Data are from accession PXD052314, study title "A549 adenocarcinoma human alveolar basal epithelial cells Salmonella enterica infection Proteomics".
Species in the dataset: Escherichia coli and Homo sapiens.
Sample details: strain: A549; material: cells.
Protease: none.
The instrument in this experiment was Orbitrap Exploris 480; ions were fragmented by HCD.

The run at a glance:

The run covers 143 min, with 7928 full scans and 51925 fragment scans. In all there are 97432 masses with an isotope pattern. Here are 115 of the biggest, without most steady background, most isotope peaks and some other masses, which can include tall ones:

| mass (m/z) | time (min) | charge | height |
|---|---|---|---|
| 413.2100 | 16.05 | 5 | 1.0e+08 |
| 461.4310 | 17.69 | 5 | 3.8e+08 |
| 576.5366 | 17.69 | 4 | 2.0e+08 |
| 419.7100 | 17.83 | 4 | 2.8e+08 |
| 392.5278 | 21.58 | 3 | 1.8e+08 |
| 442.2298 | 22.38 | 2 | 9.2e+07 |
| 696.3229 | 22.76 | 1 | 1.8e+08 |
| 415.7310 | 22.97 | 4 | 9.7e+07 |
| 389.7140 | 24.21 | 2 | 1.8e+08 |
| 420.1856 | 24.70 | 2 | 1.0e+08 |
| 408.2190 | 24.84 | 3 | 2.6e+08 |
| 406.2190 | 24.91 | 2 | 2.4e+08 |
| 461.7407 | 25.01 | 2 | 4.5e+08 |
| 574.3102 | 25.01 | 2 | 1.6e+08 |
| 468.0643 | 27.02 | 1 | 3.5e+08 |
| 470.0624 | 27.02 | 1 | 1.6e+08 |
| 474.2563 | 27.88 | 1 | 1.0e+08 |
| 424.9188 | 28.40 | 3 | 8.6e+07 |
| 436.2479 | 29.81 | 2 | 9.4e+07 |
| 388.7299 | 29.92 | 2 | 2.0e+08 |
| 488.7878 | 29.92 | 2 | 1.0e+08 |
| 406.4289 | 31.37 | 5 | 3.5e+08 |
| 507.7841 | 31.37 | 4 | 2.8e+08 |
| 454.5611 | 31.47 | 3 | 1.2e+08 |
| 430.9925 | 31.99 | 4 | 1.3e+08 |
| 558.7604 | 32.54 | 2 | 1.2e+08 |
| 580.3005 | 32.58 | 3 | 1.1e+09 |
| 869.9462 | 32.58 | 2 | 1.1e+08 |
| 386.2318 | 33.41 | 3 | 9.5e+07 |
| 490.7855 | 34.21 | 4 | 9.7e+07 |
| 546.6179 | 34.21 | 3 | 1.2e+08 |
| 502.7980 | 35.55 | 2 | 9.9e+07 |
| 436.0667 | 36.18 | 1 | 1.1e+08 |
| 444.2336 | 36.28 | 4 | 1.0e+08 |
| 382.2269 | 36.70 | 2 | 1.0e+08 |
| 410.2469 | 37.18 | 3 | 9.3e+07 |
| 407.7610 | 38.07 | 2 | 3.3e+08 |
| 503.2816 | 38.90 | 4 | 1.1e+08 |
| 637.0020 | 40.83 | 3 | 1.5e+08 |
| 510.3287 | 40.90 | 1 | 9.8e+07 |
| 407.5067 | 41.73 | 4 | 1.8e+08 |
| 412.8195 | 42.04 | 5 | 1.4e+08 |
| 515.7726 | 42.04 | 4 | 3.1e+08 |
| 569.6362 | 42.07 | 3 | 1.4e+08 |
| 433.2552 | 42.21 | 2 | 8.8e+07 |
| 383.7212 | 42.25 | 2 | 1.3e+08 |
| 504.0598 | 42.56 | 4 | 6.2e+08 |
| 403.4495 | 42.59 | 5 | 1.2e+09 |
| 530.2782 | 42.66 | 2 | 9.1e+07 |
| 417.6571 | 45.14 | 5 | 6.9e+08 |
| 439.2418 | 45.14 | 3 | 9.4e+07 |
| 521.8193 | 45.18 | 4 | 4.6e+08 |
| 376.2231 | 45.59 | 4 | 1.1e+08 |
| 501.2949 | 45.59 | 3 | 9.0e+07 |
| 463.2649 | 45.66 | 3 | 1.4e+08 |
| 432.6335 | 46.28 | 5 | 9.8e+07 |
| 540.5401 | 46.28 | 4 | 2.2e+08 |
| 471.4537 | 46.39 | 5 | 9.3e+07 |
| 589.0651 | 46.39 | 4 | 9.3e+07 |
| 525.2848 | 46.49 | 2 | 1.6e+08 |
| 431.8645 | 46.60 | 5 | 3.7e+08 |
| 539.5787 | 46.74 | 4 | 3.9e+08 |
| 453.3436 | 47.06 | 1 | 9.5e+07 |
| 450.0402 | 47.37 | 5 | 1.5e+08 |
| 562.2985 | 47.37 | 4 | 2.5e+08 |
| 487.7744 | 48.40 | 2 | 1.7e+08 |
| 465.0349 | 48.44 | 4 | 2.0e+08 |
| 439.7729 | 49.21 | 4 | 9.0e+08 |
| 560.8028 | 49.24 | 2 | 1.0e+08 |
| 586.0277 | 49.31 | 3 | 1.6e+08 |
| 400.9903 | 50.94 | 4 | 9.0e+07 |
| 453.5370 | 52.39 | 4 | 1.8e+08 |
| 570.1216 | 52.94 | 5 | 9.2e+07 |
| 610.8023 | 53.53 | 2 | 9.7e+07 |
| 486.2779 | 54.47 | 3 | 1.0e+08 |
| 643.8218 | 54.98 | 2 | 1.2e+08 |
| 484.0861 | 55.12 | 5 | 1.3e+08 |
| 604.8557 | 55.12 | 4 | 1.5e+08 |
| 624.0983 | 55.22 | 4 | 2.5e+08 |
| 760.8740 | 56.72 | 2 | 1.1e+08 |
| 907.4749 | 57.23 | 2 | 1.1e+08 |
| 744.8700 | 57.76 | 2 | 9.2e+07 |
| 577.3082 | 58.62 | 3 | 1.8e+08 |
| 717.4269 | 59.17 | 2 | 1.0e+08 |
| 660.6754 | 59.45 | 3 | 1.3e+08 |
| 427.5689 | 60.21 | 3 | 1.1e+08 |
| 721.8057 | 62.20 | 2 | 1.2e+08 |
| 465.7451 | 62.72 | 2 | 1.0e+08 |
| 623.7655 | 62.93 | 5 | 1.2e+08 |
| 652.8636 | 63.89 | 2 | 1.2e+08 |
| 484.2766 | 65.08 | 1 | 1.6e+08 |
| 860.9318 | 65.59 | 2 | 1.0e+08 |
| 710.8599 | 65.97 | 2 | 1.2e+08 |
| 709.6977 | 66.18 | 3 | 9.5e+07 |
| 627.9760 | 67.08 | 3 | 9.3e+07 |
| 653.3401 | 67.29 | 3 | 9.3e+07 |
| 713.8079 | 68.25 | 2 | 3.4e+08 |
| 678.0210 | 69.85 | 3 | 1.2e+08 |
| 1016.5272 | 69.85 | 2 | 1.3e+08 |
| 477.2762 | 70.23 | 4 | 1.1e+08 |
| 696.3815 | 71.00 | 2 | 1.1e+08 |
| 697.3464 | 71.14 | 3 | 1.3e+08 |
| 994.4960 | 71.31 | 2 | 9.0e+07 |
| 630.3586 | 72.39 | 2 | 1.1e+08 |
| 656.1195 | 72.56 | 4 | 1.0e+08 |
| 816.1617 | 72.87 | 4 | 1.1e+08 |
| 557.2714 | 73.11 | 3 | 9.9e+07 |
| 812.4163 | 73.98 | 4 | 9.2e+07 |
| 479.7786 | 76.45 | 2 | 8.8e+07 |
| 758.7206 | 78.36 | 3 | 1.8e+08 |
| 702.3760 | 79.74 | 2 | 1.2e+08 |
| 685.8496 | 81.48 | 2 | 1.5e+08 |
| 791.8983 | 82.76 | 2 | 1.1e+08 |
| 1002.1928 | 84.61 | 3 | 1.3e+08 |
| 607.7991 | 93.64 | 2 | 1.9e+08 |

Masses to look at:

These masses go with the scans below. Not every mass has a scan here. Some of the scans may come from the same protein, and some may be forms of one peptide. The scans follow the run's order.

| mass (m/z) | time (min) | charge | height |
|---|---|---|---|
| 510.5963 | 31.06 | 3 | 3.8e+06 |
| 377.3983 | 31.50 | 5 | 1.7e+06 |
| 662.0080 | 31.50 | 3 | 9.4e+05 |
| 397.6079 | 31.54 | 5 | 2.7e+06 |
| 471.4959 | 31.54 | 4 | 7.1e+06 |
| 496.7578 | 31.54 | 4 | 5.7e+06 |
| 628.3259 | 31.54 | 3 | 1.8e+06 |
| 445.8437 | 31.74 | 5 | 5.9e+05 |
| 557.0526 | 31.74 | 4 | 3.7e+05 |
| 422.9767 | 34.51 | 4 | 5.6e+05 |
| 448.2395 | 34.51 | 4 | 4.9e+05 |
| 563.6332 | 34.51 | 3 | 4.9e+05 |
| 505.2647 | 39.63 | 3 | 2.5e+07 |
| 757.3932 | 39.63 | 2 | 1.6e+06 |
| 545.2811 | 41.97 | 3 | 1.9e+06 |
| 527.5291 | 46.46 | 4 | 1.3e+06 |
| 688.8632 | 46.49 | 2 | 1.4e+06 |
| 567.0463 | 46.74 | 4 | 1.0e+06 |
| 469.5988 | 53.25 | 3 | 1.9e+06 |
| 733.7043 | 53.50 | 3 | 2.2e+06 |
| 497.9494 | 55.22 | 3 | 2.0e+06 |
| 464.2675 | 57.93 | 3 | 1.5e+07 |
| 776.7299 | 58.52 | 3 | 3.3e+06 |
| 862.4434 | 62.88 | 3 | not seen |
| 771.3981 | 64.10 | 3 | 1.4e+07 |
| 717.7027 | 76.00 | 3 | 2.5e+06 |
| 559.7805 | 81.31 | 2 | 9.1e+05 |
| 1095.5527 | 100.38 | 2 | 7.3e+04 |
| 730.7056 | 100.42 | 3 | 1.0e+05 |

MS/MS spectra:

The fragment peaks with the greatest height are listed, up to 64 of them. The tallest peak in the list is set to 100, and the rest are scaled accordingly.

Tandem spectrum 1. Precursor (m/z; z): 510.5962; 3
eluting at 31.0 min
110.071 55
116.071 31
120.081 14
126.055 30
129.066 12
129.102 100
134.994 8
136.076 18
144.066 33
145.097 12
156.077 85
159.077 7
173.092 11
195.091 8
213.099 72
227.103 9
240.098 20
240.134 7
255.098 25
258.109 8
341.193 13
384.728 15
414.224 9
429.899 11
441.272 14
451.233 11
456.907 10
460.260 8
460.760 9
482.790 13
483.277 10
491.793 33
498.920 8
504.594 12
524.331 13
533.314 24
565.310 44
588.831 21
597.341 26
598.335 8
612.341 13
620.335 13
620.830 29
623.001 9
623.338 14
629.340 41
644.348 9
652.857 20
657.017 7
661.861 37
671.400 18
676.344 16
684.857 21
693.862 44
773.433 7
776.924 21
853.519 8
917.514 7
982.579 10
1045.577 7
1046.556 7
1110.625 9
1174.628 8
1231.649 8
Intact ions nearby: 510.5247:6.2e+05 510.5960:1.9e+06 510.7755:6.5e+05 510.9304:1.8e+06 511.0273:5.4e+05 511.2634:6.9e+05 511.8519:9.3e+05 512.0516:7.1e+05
Ions assigned: 156.077 (y1), 213.099 (y2), 341.193 (y3), 612.341 (y6), 384.728 (y7(2+)), 441.272 (y8(2+)), 982.579 (y9), 491.793 (y9(2+)), 565.310 (y10(2+)), 629.340 (y11(2+)), 693.862 (y12(2+)), 144.066 (b1), 482.790 (y9-18(2+)), 483.277 (y9-17(2+)), 533.314 (y10-64(2+)), 597.341 (y11-64(2+)), 620.335 (y11-18(2+)), 620.830 (y11-17(2+)), 661.861 (y12-64(2+)), 684.857 (y12-18(2+)), 255.098 (b2-18), 116.071 (a1), 504.594 (prec-18(3+)), 159.077 (GT internal), 240.098 (EQ-18 internal), 258.109 (EQ internal), 110.071 (imm H)
Putative peptide: [Acetyl]-TEQM[Oxidation]TLRGTLKGH
Chance of being right: 99%
Protein: Small ribosomal subunit protein RACK1 (RACK1, P63244)

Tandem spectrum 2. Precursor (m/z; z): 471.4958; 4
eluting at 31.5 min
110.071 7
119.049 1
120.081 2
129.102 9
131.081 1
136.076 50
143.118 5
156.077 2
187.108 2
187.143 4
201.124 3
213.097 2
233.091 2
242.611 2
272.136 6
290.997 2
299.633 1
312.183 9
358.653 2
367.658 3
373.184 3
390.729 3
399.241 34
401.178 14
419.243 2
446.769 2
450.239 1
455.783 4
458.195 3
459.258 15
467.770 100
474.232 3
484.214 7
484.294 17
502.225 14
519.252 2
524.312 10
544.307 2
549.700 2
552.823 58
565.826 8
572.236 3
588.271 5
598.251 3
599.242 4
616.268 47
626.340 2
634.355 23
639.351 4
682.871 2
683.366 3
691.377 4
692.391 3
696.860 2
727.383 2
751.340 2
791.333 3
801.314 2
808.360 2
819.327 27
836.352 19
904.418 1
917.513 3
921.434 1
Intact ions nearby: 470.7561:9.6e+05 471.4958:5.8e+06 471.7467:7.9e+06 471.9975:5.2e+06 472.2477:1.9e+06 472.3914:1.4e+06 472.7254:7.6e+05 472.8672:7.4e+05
Ions assigned: 156.077 (y1), 213.097 (y2), 419.243 (y7(2+)), 467.770 (y8(2+)), 312.183 (y8(3+)), 524.312 (y9(2+)), 552.823 (y10(2+)), 634.355 (y11(2+)), 691.377 (y12(2+)), 272.136 (b2), 401.178 (b3), 502.225 (b4), 616.268 (b5), 836.352 (b7), 692.391 (y6-17), 917.513 (y8-17), 459.258 (y8-17(2+)), 544.307 (y10-17(2+)), 484.214 (b4-18), 242.611 (b4-18(2+)), 599.242 (b5-17), 299.633 (b5-18(2+)), 819.327 (b7-17), 373.184 (a3), 474.232 (a4), 588.271 (a5), 808.360 (a7), 110.071 (imm H), 136.076 (imm Y)
Putative peptide: RDETNYGIPQRALRGH
Chance of being right: 99%
Protein: Small ribosomal subunit protein RACK1 (RACK1, P63244)

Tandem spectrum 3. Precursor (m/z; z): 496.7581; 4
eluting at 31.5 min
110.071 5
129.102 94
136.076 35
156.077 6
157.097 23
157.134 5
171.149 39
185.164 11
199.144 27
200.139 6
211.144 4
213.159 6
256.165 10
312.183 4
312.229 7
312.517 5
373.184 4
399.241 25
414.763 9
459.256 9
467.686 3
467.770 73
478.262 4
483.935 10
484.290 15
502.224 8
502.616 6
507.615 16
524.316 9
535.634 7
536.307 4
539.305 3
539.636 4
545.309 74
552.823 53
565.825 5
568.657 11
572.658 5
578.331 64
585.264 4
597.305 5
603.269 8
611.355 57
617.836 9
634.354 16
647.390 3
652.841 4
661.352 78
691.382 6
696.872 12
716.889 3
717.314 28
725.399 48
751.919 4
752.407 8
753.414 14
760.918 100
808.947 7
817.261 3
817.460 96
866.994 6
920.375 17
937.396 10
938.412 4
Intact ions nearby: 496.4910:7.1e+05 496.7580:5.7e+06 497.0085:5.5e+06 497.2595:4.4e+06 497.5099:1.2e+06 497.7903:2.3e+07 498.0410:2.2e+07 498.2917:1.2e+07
Relative to scan 2, this peptide measures about 101.05 Da heavier. Recurring here: that scan's y1, y8(2+), y8(3+), y9(2+), y10(2+), y11(2+) and y12(2+). Shifted by that mass: that scan's b2 to 373.184 (b3 here), b3 to 502.224 (b4 here), b4 to 603.269 (b5 here), b5 to 717.314 (b6 here), b7 to 937.396 (b8 here).
Ions assigned: 156.077 (y1), 467.770 (y8(2+)), 312.183 (y8(3+)), 524.316 (y9(2+)), 552.823 (y10(2+)), 634.354 (y11(2+)), 691.382 (y12(2+)), 373.184 (b3), 502.224 (b4), 603.269 (b5), 717.314 (b6), 937.396 (b8), 459.256 (y8-17(2+)), 585.264 (b5-18), 920.375 (b8-17), 110.071 (imm H), 136.076 (imm Y)
Putative peptide: TRDETNYGIPQRALRGH
Chance of being right: 99%
Protein: Small ribosomal subunit protein RACK1 (RACK1, P63244)

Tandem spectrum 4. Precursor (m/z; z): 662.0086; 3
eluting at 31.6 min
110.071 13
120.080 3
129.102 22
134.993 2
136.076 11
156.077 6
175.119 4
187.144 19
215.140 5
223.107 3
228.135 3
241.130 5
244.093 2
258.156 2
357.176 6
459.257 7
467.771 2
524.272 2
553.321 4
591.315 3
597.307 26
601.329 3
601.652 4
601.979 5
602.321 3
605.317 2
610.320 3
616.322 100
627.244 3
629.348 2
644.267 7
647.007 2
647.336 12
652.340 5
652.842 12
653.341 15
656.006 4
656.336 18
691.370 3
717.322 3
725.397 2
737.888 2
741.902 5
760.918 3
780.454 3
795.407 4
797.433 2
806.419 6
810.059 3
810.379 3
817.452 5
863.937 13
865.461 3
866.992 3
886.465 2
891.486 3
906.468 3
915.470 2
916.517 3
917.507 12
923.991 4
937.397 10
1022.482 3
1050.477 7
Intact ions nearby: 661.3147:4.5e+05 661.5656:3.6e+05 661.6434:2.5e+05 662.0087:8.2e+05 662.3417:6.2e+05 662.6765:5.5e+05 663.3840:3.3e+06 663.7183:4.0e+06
Same neutral mass as scan 3, at another charge and at about the same time. Shared peaks include scan 3's b6, b8, y1, y8(2+) and y12(2+).
Ions assigned: 156.077 (y1), 553.321 (y5), 467.771 (y8(2+)), 691.370 (y12(2+)), 741.902 (y13(2+)), 806.419 (y14(2+)), 863.937 (y15(2+)), 258.156 (b2), 717.322 (b6), 937.397 (b8), 1050.477 (b9), 886.465 (b15(2+)), 917.507 (y8-17), 459.257 (y8-17(2+)), 241.130 (b2-17), 906.468 (b16-17(2+)), 656.006 (prec-18(3+)), 656.336 (prec-17(3+)), 110.071 (imm H), 136.076 (imm Y)
Putative peptide: TRDETNYGIPQRALRGH
Chance of being right: 99%
Protein: Small ribosomal subunit protein RACK1 (RACK1, P63244)

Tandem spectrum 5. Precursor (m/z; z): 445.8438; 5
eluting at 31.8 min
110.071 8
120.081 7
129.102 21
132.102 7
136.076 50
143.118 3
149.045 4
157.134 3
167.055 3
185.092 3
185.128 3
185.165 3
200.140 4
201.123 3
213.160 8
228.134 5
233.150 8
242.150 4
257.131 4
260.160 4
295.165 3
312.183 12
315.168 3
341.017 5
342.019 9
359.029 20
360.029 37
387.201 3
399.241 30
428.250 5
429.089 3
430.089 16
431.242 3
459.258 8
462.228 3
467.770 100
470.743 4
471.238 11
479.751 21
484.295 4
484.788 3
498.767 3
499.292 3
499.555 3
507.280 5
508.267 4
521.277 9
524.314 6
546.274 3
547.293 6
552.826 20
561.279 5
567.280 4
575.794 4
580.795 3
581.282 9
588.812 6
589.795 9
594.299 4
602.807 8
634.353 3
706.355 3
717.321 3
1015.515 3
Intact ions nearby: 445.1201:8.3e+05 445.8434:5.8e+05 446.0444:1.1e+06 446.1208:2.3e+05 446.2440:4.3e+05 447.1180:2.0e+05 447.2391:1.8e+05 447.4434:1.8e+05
Compared with scan 3, the neutral mass is about 241.18 Da heavier. Shared peaks include that scan's y8(2+), y8(3+), y9(2+), y10(2+) and y11(2+).
Ions assigned: 467.770 (y8(2+)), 312.183 (y8(3+)), 524.314 (y9(2+)), 552.826 (y10(2+)), 634.353 (y11(2+)), 479.751 (b8(2+)), 561.279 (b9(2+)), 589.795 (b10(2+)), 459.258 (y8-17(2+)), 470.743 (b8-18(2+)), 471.238 (b8-17(2+)), 580.795 (b10-18(2+)), 581.282 (b10-17(2+)), 157.134 (AL-28 internal), 185.128 (AL internal), 110.071 (imm H), 136.076 (imm Y)
Putative peptide: KLTRDETNYGIPQRALRGH
Chance of being right: 60%
Protein: Small ribosomal subunit protein RACK1 (RACK1, P63244), if the peptide is right

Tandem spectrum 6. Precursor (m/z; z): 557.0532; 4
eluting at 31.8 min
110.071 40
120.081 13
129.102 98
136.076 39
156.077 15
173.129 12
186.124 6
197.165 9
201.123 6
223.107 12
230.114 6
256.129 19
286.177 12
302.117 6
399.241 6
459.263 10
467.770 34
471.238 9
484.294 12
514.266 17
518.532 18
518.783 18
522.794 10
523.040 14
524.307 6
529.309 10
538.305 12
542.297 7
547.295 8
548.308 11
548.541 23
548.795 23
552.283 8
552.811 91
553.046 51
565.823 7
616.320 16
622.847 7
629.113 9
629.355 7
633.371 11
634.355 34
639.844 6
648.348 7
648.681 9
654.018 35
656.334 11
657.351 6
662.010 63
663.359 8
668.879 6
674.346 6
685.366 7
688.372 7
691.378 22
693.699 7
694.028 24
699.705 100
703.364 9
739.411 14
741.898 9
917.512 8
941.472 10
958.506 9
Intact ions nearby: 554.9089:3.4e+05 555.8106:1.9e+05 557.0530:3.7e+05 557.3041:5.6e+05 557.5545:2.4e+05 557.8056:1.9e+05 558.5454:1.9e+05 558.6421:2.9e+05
Compared with scan 4, the neutral mass is about 241.18 Da heavier. Recurring here: scan 4's y1, y8(2+), y12(2+) and y13(2+). Shifted by that mass: scan 4's b6 to 958.506 (b8 here).
Ions assigned: 156.077 (y1), 467.770 (y8(2+)), 524.307 (y9(2+)), 634.355 (y11(2+)), 691.378 (y12(2+)), 741.898 (y13(2+)), 662.010 (y17(3+)), 699.705 (y18(3+)), 958.506 (b8), 917.512 (y8-17), 459.263 (y8-17(2+)), 941.472 (b8-17), 471.238 (b8-17(2+)), 552.283 (b9-18(2+)), 110.071 (imm H), 136.076 (imm Y)
Putative peptide: KLTRDETNYGIPQRALRGH
Chance of being right: 90%
Protein: Small ribosomal subunit protein RACK1 (RACK1, P63244)

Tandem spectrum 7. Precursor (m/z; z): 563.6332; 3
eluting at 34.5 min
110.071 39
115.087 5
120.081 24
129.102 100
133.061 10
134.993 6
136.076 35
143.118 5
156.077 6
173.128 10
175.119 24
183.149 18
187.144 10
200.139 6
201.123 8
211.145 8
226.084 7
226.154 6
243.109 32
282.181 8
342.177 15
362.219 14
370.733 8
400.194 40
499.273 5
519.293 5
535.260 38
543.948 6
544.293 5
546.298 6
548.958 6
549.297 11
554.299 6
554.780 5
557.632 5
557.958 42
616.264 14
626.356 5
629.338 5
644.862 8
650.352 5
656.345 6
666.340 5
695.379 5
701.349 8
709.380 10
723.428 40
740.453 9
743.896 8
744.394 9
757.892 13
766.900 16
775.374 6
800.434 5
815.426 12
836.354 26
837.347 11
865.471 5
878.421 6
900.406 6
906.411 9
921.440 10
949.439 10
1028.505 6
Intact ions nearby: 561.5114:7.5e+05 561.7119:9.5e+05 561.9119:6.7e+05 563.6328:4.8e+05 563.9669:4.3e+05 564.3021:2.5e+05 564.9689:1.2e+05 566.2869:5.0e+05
Compared with scan 2, this peptide measures about 194.08 Da lighter. The peaks in common include scan 2's b5 and b7. Shifted by that mass, divided by the ion's charge: scan 2's y8(2+) to 370.733 (y6(2+) here).
Ions assigned: 175.119 (y1), 740.453 (y6), 370.733 (y6(2+)), 644.862 (y11(2+)), 709.380 (y12(2+)), 766.900 (y13(2+)), 616.264 (b5), 836.354 (b7), 949.439 (b8), 701.349 (b12(2+)), 757.892 (b13(2+)), 723.428 (y6-17), 362.219 (y6-17(2+)), 921.440 (a8), 557.632 (prec-18(3+)), 557.958 (prec-17(3+)), 136.076 (imm Y)
Putative peptide: RDETNYGIPQRALR
Chance of being right: 99%
Protein: Small ribosomal subunit protein RACK1 (RACK1, P63244)

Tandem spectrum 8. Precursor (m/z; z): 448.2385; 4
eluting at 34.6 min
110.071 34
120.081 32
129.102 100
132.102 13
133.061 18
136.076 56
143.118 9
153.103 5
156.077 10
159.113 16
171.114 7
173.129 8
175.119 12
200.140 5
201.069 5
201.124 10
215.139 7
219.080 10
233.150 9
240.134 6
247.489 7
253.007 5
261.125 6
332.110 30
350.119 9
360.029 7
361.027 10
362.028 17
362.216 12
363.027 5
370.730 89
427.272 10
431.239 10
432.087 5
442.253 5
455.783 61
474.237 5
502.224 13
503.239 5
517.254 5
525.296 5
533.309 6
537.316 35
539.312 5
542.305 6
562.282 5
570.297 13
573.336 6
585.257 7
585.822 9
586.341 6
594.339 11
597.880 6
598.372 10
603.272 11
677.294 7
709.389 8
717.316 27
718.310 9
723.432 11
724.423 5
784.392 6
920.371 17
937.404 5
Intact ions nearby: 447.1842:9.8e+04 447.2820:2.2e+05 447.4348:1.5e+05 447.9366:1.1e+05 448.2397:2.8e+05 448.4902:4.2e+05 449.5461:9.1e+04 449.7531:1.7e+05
Relative to scan 7, this peptide measures about 101.05 Da heavier. Shared peaks include scan 7's y1, y6(2+) and y12(2+). Moved by the same mass: that scan's b5 to 717.316 (b6 here), b7 to 937.404 (b8 here).
Ions assigned: 175.119 (y1), 215.139 (y5(3+)), 370.730 (y6(2+)), 247.489 (y6(3+)), 427.272 (y7(2+)), 455.783 (y8(2+)), 537.316 (y9(2+)), 594.339 (y10(2+)), 709.389 (y12(2+)), 502.224 (b4), 603.272 (b5), 717.316 (b6), 937.404 (b8), 723.432 (y6-17), 362.216 (y6-17(2+)), 585.822 (y10-17(2+)), 585.257 (b5-18), 920.371 (b8-17), 143.118 (GI-28 internal), 171.114 (GI internal), 136.076 (imm Y)
Putative peptide: TRDETNYGIPQRALR
Chance of being right: 99%
Protein: Small ribosomal subunit protein RACK1 (RACK1, P63244)

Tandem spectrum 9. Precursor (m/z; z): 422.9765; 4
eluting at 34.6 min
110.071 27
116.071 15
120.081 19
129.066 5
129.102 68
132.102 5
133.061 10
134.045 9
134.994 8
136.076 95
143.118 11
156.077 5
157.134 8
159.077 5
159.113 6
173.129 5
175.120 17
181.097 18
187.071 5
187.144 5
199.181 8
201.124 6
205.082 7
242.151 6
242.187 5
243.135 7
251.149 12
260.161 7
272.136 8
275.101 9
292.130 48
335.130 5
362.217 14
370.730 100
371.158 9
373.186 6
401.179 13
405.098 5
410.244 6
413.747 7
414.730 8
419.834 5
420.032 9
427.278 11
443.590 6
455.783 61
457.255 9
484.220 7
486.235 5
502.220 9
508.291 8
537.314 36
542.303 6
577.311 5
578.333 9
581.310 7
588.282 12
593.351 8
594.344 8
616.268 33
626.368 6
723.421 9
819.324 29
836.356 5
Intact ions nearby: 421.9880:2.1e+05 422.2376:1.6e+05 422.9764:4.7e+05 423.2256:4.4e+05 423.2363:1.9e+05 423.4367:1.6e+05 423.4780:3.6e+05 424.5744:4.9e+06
Same neutral mass as scan 7, at another charge and at about the same time. The peaks in common include that scan's b5, b7, y1 and y6(2+).
Ions assigned: 175.120 (y1), 370.730 (y6(2+)), 427.278 (y7(2+)), 455.783 (y8(2+)), 537.314 (y9(2+)), 594.344 (y10(2+)), 272.136 (b2), 401.179 (b3), 502.220 (b4), 616.268 (b5), 836.356 (b7), 626.368 (y5-17), 723.421 (y6-17), 362.217 (y6-17(2+)), 484.220 (b4-18), 819.324 (b7-17), 373.186 (a3), 136.076 (imm Y)
Putative peptide: RDETNYGIPQRALR
Chance of being right: 99%
Protein: Small ribosomal subunit protein RACK1 (RACK1, P63244)

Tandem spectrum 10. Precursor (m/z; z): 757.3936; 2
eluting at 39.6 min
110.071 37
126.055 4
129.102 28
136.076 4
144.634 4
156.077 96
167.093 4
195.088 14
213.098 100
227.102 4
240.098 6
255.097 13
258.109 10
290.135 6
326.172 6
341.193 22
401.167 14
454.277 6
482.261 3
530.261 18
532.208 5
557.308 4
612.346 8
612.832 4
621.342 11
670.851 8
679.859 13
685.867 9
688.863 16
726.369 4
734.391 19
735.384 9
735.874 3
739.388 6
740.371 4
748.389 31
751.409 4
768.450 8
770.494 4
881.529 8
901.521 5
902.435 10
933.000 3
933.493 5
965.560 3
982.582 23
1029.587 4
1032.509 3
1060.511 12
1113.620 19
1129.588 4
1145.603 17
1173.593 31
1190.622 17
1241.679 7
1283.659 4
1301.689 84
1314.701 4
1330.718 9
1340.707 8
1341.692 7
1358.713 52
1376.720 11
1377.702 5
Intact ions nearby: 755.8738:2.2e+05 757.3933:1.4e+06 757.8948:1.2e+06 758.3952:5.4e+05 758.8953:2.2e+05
Relative to scan 1, the neutral mass is about 15.99 Da lighter. The peaks in common include scan 1's y1, y2, y3, y6 and y9. Moved by the same mass, divided by the ion's charge: that scan's y10(2+) to 557.308, y11(2+) to 621.342, y12(2+) to 685.867.
Ions assigned: 156.077 (y1), 213.098 (y2), 341.193 (y3), 454.277 (y4), 612.346 (y6), 768.450 (y7), 881.529 (y8), 982.582 (y9), 1113.620 (y10), 557.308 (y10(2+)), 1241.679 (y11), 621.342 (y11(2+)), 685.867 (y12(2+)), 401.167 (b3), 532.208 (b4), 902.435 (b7), 1060.511 (b9), 1173.593 (b10), 1301.689 (b11), 1358.713 (b12), 679.859 (b12(2+)), 195.088 (y2-18), 965.560 (y9-17), 612.832 (y11-17(2+)), 255.097 (b2-18), 1340.707 (b12-18), 1341.692 (b12-17), 670.851 (b12-18(2+)), 1032.509 (a9), 1145.603 (a10), 1330.718 (a12), 748.389 (prec-18(2+)), 240.098 (EQ-18 internal), 258.109 (EQ internal), 110.071 (imm H)
Putative peptide: [Acetyl]-TEQMTLRGTLKGH
Chance of being right: 99%
Protein: Small ribosomal subunit protein RACK1 (RACK1, P63244)

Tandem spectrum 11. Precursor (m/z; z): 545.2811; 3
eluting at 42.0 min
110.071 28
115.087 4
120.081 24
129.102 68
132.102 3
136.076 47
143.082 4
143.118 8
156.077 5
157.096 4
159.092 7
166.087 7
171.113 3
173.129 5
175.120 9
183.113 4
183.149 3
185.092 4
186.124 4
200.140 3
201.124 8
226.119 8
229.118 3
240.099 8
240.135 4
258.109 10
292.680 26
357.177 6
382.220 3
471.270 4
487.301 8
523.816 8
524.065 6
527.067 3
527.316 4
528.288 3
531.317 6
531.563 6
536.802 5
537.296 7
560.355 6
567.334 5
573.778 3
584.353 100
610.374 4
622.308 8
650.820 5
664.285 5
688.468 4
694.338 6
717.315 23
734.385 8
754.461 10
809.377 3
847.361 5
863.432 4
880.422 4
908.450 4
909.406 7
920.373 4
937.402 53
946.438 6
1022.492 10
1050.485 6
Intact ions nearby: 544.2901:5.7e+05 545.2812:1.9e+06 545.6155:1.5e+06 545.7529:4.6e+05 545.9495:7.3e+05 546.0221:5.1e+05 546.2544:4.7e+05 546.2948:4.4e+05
Relative to scan 8, the neutral mass is about 156.10 Da lighter. Shared peaks include scan 8's b6 and b8. Moved by the same mass, divided by the ion's charge: scan 8's y6(2+) to 292.680 (y5(2+) here).
Ions assigned: 132.102 (y1), 487.301 (y4), 584.353 (y5), 292.680 (y5(2+)), 754.461 (y7), 717.315 (b6), 937.402 (b8), 1050.485 (b9), 920.373 (b8-17), 909.406 (a8), 1022.492 (a9), 143.118 (GI-28 internal), 171.113 (GI internal), 226.119 (PQ internal), 382.220 (PQR internal), 136.076 (imm Y)
Putative peptide: TRDETNYGIPQRAL
Chance of being right: 90%
Protein: Small ribosomal subunit protein RACK1 (RACK1, P63244)

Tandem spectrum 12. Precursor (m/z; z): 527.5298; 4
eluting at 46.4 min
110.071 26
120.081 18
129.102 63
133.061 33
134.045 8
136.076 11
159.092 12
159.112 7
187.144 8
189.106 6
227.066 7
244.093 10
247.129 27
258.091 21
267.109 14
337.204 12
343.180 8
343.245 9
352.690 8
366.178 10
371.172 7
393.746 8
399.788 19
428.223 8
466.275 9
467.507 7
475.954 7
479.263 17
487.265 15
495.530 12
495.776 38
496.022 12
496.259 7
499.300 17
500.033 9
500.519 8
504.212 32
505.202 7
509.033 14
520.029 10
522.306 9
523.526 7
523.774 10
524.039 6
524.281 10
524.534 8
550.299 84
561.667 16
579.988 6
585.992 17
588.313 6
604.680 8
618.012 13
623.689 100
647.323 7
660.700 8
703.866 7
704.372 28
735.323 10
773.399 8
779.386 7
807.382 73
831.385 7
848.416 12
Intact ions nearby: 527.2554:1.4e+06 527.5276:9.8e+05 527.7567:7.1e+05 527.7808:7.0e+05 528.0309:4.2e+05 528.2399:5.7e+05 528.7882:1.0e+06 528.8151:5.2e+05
Ions assigned: 133.061 (y1), 735.323 (y6), 848.416 (y7), 647.323 (y10(2+)), 703.866 (y11(2+)), 487.265 (b4), 588.313 (b5), 831.385 (y7-17), 159.092 (imm W)
Putative peptide: SRDKTIIMWKLTRDETN
Chance of being right: 90%
Protein: Small ribosomal subunit protein RACK1 (RACK1, P63244)
Probably mixed in: HEVLAPGCLD (2+), giving 134.045 (y1), 247.129 (y2), 267.109 (b2), 366.178 (b3), 479.263 (b4), 504.212 (y5), 550.299 (b5), 704.372 (b7), 807.382 (b8)

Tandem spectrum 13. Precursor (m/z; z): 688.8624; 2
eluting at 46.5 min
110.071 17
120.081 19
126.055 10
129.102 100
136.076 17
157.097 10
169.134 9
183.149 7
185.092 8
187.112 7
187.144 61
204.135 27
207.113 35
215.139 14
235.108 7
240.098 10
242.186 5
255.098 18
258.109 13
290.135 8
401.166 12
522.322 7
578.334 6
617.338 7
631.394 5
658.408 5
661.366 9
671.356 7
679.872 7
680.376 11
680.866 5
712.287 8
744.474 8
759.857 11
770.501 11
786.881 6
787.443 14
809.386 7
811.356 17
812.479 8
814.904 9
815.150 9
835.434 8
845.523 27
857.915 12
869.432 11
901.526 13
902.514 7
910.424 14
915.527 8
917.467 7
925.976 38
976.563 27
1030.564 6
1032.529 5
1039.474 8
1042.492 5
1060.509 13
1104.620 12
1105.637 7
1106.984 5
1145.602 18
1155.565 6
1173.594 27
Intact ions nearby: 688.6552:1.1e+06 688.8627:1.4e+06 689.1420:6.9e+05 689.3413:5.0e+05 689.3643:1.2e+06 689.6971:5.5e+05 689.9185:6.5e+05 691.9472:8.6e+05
Relative to scan 10, the neutral mass is about 137.06 Da lighter. Recurring here: scan 10's b3, b9 and b10. Shifted by that mass: that scan's y3 to 204.135 (y2 here), y7 to 631.394 (y6 here), y8 to 744.474 (y7 here), y9 to 845.523 (y8 here), y10 to 976.563 (y9 here).
Ions assigned: 204.135 (y2), 631.394 (y6), 744.474 (y7), 845.523 (y8), 976.563 (y9), 1104.620 (y10), 617.338 (y11(2+)), 401.166 (b3), 1060.509 (b9), 1173.594 (b10), 255.098 (b2-18), 1042.492 (b9-18), 1145.602 (a10)
Putative peptide: [Acetyl]-TEQMTLRGTLKG
Chance of being right: 99%
Protein: Small ribosomal subunit protein RACK1 (RACK1, P63244)

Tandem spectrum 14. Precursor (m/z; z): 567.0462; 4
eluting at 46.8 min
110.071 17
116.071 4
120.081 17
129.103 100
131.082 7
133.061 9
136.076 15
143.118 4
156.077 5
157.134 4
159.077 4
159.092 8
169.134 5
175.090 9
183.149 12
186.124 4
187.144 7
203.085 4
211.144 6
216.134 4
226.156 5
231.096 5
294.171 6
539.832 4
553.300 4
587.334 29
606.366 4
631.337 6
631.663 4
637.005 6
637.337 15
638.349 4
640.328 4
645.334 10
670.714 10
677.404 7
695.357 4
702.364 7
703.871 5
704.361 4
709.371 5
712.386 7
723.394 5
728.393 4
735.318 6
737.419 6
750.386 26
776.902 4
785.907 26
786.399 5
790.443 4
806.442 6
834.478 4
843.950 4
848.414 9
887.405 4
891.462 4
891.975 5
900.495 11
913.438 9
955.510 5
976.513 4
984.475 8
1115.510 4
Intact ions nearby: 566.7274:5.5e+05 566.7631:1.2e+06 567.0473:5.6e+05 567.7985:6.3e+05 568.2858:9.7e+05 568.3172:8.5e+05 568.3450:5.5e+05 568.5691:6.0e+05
Relative to scan 12, this peptide measures about 158.07 Da heavier. The peaks in common include scan 12's y1, y6, y7 and y11(2+). Moved by the same mass: that scan's b4 to 645.334 (b6 here).
Ions assigned: 133.061 (y1), 735.318 (y6), 848.414 (y7), 976.513 (y8), 703.871 (y11(2+)), 159.077 (b2), 645.334 (b6), 695.357 (y11-17(2+)), 955.510 (b9-17), 131.082 (a2), 159.092 (imm W)
Putative peptide: SASRDKTIIMWKLTRDETN
Chance of being right: 90%
Protein: Small ribosomal subunit protein RACK1 (RACK1, P63244)

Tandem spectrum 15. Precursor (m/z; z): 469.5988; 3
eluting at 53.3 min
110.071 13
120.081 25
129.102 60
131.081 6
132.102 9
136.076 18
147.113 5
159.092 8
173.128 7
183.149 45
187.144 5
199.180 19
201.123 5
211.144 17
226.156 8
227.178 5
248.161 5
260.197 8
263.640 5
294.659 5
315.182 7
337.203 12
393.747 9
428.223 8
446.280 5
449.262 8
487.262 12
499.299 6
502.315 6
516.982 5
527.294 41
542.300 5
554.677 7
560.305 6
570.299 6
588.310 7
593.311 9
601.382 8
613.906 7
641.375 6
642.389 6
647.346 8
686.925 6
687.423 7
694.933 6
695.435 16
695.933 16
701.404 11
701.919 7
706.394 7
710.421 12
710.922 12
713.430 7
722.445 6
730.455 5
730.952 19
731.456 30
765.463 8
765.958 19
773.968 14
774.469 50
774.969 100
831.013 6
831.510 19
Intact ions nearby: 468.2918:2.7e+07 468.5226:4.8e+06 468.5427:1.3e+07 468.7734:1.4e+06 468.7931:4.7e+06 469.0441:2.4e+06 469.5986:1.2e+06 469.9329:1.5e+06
Ions assigned: 132.102 (y1), 260.197 (y2), 446.280 (y3), 593.311 (y4), 706.394 (y5), 487.262 (b4), 588.310 (b5), 294.659 (b5(2+)), 570.299 (b5-18), 159.092 (imm W)
Putative peptide: SRDKTIIM[Oxidation]WKL
Chance of being right: 90%
Protein: Small ribosomal subunit protein RACK1 (RACK1, P63244)

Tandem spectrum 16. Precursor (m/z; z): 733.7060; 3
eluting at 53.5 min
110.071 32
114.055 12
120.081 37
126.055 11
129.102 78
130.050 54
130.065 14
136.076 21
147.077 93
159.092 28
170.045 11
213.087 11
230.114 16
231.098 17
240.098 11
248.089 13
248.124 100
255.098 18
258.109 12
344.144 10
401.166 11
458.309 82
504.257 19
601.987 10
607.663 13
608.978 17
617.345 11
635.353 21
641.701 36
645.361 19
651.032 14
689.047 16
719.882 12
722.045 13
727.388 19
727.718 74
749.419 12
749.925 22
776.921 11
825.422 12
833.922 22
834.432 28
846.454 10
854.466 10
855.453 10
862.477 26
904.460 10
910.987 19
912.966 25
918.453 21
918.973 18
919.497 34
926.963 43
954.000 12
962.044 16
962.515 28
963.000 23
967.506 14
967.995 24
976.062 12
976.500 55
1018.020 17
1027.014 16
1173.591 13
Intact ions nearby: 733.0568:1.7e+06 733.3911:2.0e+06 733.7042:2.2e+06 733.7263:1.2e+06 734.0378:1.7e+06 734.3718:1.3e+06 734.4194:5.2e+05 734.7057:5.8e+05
Ions assigned: 147.077 (y1), 248.124 (y2), 727.388 (y13(2+)), 401.166 (b3), 1173.591 (b10), 833.922 (b15(2+)), 926.963 (b16(2+)), 976.500 (b17(2+)), 1027.014 (b18(2+)), 130.050 (y1-17), 230.114 (y2-18), 231.098 (y2-17), 255.098 (b2-18), 918.453 (b16-17(2+)), 967.995 (b17-17(2+)), 1018.020 (b18-18(2+)), 240.098 (EQ-18 internal), 258.109 (EQ internal), 110.071 (imm H), 159.092 (imm W)
Putative peptide: [Acetyl]-TEQMTLRGTLKGHNGWVTQ
Chance of being right: 90%
Protein: Small ribosomal subunit protein RACK1 (RACK1, P63244)

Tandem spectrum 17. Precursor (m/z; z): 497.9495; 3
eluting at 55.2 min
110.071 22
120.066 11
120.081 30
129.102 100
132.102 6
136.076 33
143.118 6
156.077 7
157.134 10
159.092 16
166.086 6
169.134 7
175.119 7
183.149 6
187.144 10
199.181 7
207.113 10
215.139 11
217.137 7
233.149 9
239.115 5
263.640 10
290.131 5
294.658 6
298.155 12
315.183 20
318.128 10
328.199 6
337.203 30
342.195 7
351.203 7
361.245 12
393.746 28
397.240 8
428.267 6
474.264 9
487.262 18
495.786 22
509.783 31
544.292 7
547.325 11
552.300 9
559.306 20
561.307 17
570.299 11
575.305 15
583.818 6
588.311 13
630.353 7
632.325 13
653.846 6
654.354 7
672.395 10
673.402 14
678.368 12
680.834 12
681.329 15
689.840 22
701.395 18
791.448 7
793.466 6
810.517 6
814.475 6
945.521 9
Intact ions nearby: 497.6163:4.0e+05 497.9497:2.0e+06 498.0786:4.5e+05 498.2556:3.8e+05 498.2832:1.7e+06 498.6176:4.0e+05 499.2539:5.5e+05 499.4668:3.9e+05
Against scan 12, the neutral mass is about 615.26 Da lighter. Recurring here: that scan's b4 and b5. Moved by the same mass: scan 12's y7 to 233.149 (y2 here).
Ions assigned: 120.066 (y1), 233.149 (y2), 361.245 (y3), 547.325 (y4), 678.368 (y5), 791.448 (y6), 487.262 (b4), 588.311 (b5), 294.658 (b5(2+)), 701.395 (b6), 351.203 (b6(2+)), 814.475 (b7), 945.521 (b8), 630.353 (b10(2+)), 215.139 (y2-18), 570.299 (b5-18), 342.195 (b6-18(2+)), 673.402 (a6), 428.267 (WKL internal), 544.292 (IIMW internal), 559.306 (IMWK internal), 159.092 (imm W)
Putative peptide: SRDKTIIMWKLT
Chance of being right: 99%
Protein: Small ribosomal subunit protein RACK1 (RACK1, P63244)

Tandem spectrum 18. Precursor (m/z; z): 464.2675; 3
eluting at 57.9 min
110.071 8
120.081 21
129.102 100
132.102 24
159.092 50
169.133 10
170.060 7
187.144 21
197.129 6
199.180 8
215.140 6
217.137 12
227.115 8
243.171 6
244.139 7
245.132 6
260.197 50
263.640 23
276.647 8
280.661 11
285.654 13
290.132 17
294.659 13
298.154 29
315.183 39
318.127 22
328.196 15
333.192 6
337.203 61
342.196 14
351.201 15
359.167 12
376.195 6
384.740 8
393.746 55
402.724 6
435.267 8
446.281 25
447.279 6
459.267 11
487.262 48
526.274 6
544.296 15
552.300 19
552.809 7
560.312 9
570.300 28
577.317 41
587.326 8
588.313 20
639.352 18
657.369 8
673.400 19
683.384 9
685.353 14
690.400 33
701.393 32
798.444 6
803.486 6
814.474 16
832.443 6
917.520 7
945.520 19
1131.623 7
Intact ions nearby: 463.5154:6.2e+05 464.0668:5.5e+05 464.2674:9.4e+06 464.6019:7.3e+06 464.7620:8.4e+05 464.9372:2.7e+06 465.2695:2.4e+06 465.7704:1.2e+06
Compared with scan 15, this peptide measures about 15.99 Da lighter. Shared peaks include that scan's b4, b5, b5(2+), y1, y2 and y3. Moved by the same mass: scan 15's y4 to 577.317, y5 to 690.400.
Ions assigned: 132.102 (y1), 260.197 (y2), 446.281 (y3), 577.317 (y4), 690.400 (y5), 803.486 (y6), 244.139 (b2), 359.167 (b3), 487.262 (b4), 588.313 (b5), 294.659 (b5(2+)), 701.393 (b6), 351.201 (b6(2+)), 814.474 (b7), 945.520 (b8), 243.171 (y2-17), 227.115 (b2-17), 570.300 (b5-18), 285.654 (b5-18(2+)), 683.384 (b6-18), 342.196 (b6-18(2+)), 459.267 (a4), 560.312 (a5), 673.400 (a6), 917.520 (a8), 187.144 (TI-28 internal), 197.129 (TI-18 internal), 215.140 (TI internal), 217.137 (IM-28 internal), 245.132 (IM internal), 290.132 (MW-28 internal), 315.183 (WK internal), 318.127 (MW internal), 544.296 (IIMW internal), 159.092 (imm W)
Putative peptide: SRDKTIIMWKL
Chance of being right: 99%
Protein: Small ribosomal subunit protein RACK1 (RACK1, P63244)

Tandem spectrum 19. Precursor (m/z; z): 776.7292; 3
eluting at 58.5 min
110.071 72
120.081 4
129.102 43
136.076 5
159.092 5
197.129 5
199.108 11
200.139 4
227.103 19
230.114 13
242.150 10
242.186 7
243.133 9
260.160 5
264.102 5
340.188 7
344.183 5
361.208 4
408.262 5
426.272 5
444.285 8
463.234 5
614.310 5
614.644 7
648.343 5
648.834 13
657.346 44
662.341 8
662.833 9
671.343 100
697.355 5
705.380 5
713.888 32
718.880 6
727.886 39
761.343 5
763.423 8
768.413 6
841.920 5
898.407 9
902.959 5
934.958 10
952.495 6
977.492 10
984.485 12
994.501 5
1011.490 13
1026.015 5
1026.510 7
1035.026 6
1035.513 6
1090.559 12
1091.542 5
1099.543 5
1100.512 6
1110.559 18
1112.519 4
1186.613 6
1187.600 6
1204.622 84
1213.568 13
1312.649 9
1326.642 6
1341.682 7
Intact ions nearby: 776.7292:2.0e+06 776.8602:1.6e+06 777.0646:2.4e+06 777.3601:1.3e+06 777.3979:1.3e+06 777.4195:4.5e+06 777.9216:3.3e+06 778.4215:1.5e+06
Ions assigned: 260.160 (y2), 361.208 (y3), 1011.490 (y9), 841.920 (b15(2+)), 934.958 (b16(2+)), 984.485 (b17(2+)), 1035.026 (b18(2+)), 242.150 (y2-18), 243.133 (y2-17), 344.183 (y3-17), 697.355 (y13-17(2+)), 1026.015 (b18-18(2+)), 1026.510 (b18-17(2+)), 110.071 (imm H), 159.092 (imm W)
Putative peptide: [Acetyl]-TEQM[Oxidation]TLRGTLKGHNGWVTQI
Chance of being right: 90%
Protein: Small ribosomal subunit protein RACK1 (RACK1, P63244)

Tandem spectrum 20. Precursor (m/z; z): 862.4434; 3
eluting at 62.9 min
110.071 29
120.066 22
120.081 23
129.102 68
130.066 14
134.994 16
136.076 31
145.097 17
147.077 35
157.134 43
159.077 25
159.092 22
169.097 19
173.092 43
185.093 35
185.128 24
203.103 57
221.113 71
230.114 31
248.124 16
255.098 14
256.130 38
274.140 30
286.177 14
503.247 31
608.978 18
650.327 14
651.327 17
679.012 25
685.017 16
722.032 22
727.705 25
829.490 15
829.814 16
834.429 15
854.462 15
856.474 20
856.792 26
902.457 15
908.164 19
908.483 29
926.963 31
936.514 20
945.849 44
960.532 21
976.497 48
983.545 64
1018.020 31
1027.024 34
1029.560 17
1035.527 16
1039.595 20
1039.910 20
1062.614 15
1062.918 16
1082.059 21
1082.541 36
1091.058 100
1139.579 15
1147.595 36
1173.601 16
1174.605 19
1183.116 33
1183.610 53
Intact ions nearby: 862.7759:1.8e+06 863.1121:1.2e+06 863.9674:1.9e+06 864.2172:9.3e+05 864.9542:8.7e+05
Relative to scan 16, the neutral mass is about 386.21 Da heavier. The peaks in common include that scan's b10, b16(2+) and b18(2+).
Ions assigned: 120.066 (y1), 221.113 (y2), 902.457 (b7), 1173.601 (b10), 926.963 (b16(2+)), 1027.024 (b18(2+)), 1091.058 (b19(2+)), 1147.595 (b20(2+)), 1183.116 (b21(2+)), 203.103 (y2-18), 274.140 (y3-18), 255.098 (b2-18), 1018.020 (b18-18(2+)), 1082.059 (b19-18(2+)), 1082.541 (b19-17(2+)), 1174.605 (b21-17(2+)), 286.177 (IAT internal), 110.071 (imm H), 159.092 (imm W), 1183.610 (b21(2+) isotope)
Putative peptide: [Acetyl]-TEQMTLRGTLKGHNGWVTQIATT
Chance of being right: 90%
Protein: Small ribosomal subunit protein RACK1 (RACK1, P63244)

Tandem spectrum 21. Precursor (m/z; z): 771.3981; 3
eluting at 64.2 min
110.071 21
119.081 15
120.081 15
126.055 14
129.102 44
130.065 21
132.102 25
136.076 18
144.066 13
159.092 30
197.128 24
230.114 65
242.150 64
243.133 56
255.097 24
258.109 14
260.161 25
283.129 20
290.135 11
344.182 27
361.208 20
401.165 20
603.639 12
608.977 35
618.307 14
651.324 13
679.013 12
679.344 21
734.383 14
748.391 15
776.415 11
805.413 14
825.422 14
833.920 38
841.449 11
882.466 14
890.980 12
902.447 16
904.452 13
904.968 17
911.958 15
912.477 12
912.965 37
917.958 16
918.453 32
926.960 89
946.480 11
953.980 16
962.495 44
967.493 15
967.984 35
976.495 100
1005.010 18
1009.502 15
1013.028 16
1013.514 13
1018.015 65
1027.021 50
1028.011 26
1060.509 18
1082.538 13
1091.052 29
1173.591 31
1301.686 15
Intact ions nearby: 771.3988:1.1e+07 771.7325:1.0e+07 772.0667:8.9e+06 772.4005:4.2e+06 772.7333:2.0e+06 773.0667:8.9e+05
Against scan 19, the neutral mass is about 15.99 Da lighter. Shared peaks include scan 19's y2 and y3. Shifted by that mass, divided by the ion's charge: scan 19's b15(2+) to 833.920, b16(2+) to 926.960, b17(2+) to 976.495, b18(2+) to 1027.021.
Ions assigned: 132.102 (y1), 260.161 (y2), 361.208 (y3), 144.066 (b1), 401.165 (b3), 902.447 (b7), 1060.509 (b9), 1173.591 (b10), 1301.686 (b11), 748.391 (b13(2+)), 805.413 (b14(2+)), 833.920 (b15(2+)), 926.960 (b16(2+)), 976.495 (b17(2+)), 1027.021 (b18(2+)), 1091.052 (b19(2+)), 242.150 (y2-18), 243.133 (y2-17), 344.182 (y3-17), 255.097 (b2-18), 917.958 (b16-18(2+)), 918.453 (b16-17(2+)), 967.493 (b17-18(2+)), 967.984 (b17-17(2+)), 1018.015 (b18-18(2+)), 1082.538 (b19-17(2+)), 230.114 (TQ internal), 258.109 (EQ internal), 110.071 (imm H), 159.092 (imm W)
Putative peptide: [Acetyl]-TEQMTLRGTLKGHNGWVTQI
Chance of being right: 99%
Protein: Small ribosomal subunit protein RACK1 (RACK1, P63244)

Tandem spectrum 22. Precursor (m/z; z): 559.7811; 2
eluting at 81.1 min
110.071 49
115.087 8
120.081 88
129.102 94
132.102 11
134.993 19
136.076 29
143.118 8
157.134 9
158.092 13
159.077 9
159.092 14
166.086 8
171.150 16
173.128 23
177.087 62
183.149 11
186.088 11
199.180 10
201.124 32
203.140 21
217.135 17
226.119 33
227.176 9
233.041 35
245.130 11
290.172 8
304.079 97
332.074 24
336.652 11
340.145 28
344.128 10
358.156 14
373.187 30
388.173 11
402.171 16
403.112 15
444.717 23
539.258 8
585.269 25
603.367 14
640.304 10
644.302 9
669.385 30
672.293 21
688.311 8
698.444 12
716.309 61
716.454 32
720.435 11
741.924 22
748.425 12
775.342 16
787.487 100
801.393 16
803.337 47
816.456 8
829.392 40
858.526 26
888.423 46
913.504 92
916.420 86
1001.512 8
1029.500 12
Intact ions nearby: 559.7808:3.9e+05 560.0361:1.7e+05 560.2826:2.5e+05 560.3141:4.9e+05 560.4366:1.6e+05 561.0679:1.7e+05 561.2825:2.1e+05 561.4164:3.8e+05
Ions assigned: 177.087 (y2), 290.172 (y3), 226.119 (b2), 373.187 (b3), 585.269 (b5), 716.309 (b6), 829.392 (b7), 1029.500 (b9), 159.077 (y2-18), 688.311 (a6), 801.393 (a7), 1001.512 (a9), 344.128 (PDM internal), 120.081 (imm F)
Putative peptide: PQFPDMILSA
Chance of being right: 99%
Protein: Small ribosomal subunit protein RACK1 (RACK1, P63244)

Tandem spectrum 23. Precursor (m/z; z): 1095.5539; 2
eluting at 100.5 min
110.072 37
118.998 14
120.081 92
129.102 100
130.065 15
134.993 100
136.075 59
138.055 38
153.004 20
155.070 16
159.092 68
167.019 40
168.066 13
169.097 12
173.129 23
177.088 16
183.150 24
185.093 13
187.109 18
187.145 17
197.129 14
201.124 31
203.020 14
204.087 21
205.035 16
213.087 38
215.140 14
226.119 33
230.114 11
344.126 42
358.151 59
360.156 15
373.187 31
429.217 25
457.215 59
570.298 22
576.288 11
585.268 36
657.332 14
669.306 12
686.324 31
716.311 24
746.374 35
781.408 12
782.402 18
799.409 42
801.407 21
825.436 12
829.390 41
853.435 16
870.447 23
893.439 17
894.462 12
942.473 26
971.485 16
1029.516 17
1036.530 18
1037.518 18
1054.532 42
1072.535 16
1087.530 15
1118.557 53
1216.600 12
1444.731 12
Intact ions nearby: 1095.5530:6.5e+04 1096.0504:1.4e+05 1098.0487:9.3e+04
Ions assigned: 177.088 (y2), 746.374 (y7), 893.439 (y8), 1118.557 (y10), 358.151 (b3), 457.215 (b4), 686.324 (b6), 799.409 (b7), 870.447 (b8), 971.485 (b9), 1072.535 (b10), 1444.731 (b13), 669.306 (b6-17), 781.408 (b7-18), 853.435 (b8-17), 1054.532 (b10-18), 344.126 (PDM internal), 360.156 (FPD internal), 373.187 (PQF internal), 570.298 (PDMIL internal), 585.268 (PQFPD internal), 716.311 (PQFPDM internal), 120.081 (imm F), 159.092 (imm W)
Putative peptide: NGWVTQIATTPQFPDMILSA
Chance of being right: 99%
Protein: Small ribosomal subunit protein RACK1 (RACK1, P63244)

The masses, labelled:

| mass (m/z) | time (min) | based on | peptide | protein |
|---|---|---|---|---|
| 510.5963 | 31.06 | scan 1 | [Acetyl]-TEQM[Oxidation]TLRGTLKGH | RACK1 |
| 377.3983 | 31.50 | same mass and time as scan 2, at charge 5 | RDETNYGIPQRALRGH | RACK1 |
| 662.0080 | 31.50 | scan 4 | TRDETNYGIPQRALRGH | RACK1 |
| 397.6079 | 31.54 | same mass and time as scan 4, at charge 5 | TRDETNYGIPQRALRGH | RACK1 |
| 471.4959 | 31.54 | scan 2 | RDETNYGIPQRALRGH | RACK1 |
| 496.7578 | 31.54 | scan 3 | TRDETNYGIPQRALRGH | RACK1 |
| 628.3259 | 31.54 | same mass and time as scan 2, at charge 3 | RDETNYGIPQRALRGH | RACK1 |
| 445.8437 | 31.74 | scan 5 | KLTRDETNYGIPQRALRGH (uncertain) | RACK1, if the peptide is right |
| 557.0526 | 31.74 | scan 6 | KLTRDETNYGIPQRALRGH | RACK1 |
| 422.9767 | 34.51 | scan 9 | RDETNYGIPQRALR | RACK1 |
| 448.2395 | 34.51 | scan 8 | TRDETNYGIPQRALR | RACK1 |
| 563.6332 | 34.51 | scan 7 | RDETNYGIPQRALR | RACK1 |
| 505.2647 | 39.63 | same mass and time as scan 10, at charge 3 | [Acetyl]-TEQMTLRGTLKGH | RACK1 |
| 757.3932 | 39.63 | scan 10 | [Acetyl]-TEQMTLRGTLKGH | RACK1 |
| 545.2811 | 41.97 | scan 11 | TRDETNYGIPQRAL | RACK1 |
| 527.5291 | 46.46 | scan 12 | SRDKTIIMWKLTRDETN | RACK1 |
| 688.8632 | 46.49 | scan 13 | [Acetyl]-TEQMTLRGTLKG | RACK1 |
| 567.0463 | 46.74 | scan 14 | SASRDKTIIMWKLTRDETN | RACK1 |
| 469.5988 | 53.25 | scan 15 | SRDKTIIM[Oxidation]WKL | RACK1 |
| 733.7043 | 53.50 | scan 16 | [Acetyl]-TEQMTLRGTLKGHNGWVTQ | RACK1 |
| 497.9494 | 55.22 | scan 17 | SRDKTIIMWKLT | RACK1 |
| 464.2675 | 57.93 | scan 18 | SRDKTIIMWKL | RACK1 |
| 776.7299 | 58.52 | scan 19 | [Acetyl]-TEQM[Oxidation]TLRGTLKGHNGWVTQI | RACK1 |
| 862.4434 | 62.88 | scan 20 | [Acetyl]-TEQMTLRGTLKGHNGWVTQIATT | RACK1 |
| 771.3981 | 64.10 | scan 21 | [Acetyl]-TEQMTLRGTLKGHNGWVTQI | RACK1 |
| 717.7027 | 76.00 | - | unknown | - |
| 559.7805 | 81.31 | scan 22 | PQFPDMILSA | RACK1 |
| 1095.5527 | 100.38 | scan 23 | NGWVTQIATTPQFPDMILSA | RACK1 |
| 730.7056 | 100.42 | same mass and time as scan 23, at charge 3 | NGWVTQIATTPQFPDMILSA | RACK1 |

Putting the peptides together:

- Scans 1, 2, 3, 4, 6, 7, 8, 9, 10, 11, 12, 13, 14, 15, 16, 17, 18, 19, 20, 21, 22 and 23: 17 peptides of Small ribosomal subunit protein RACK1 (RACK1, P63244). These scans cover residues 2-62 of its 317 residues. Scan 5 may belong here too.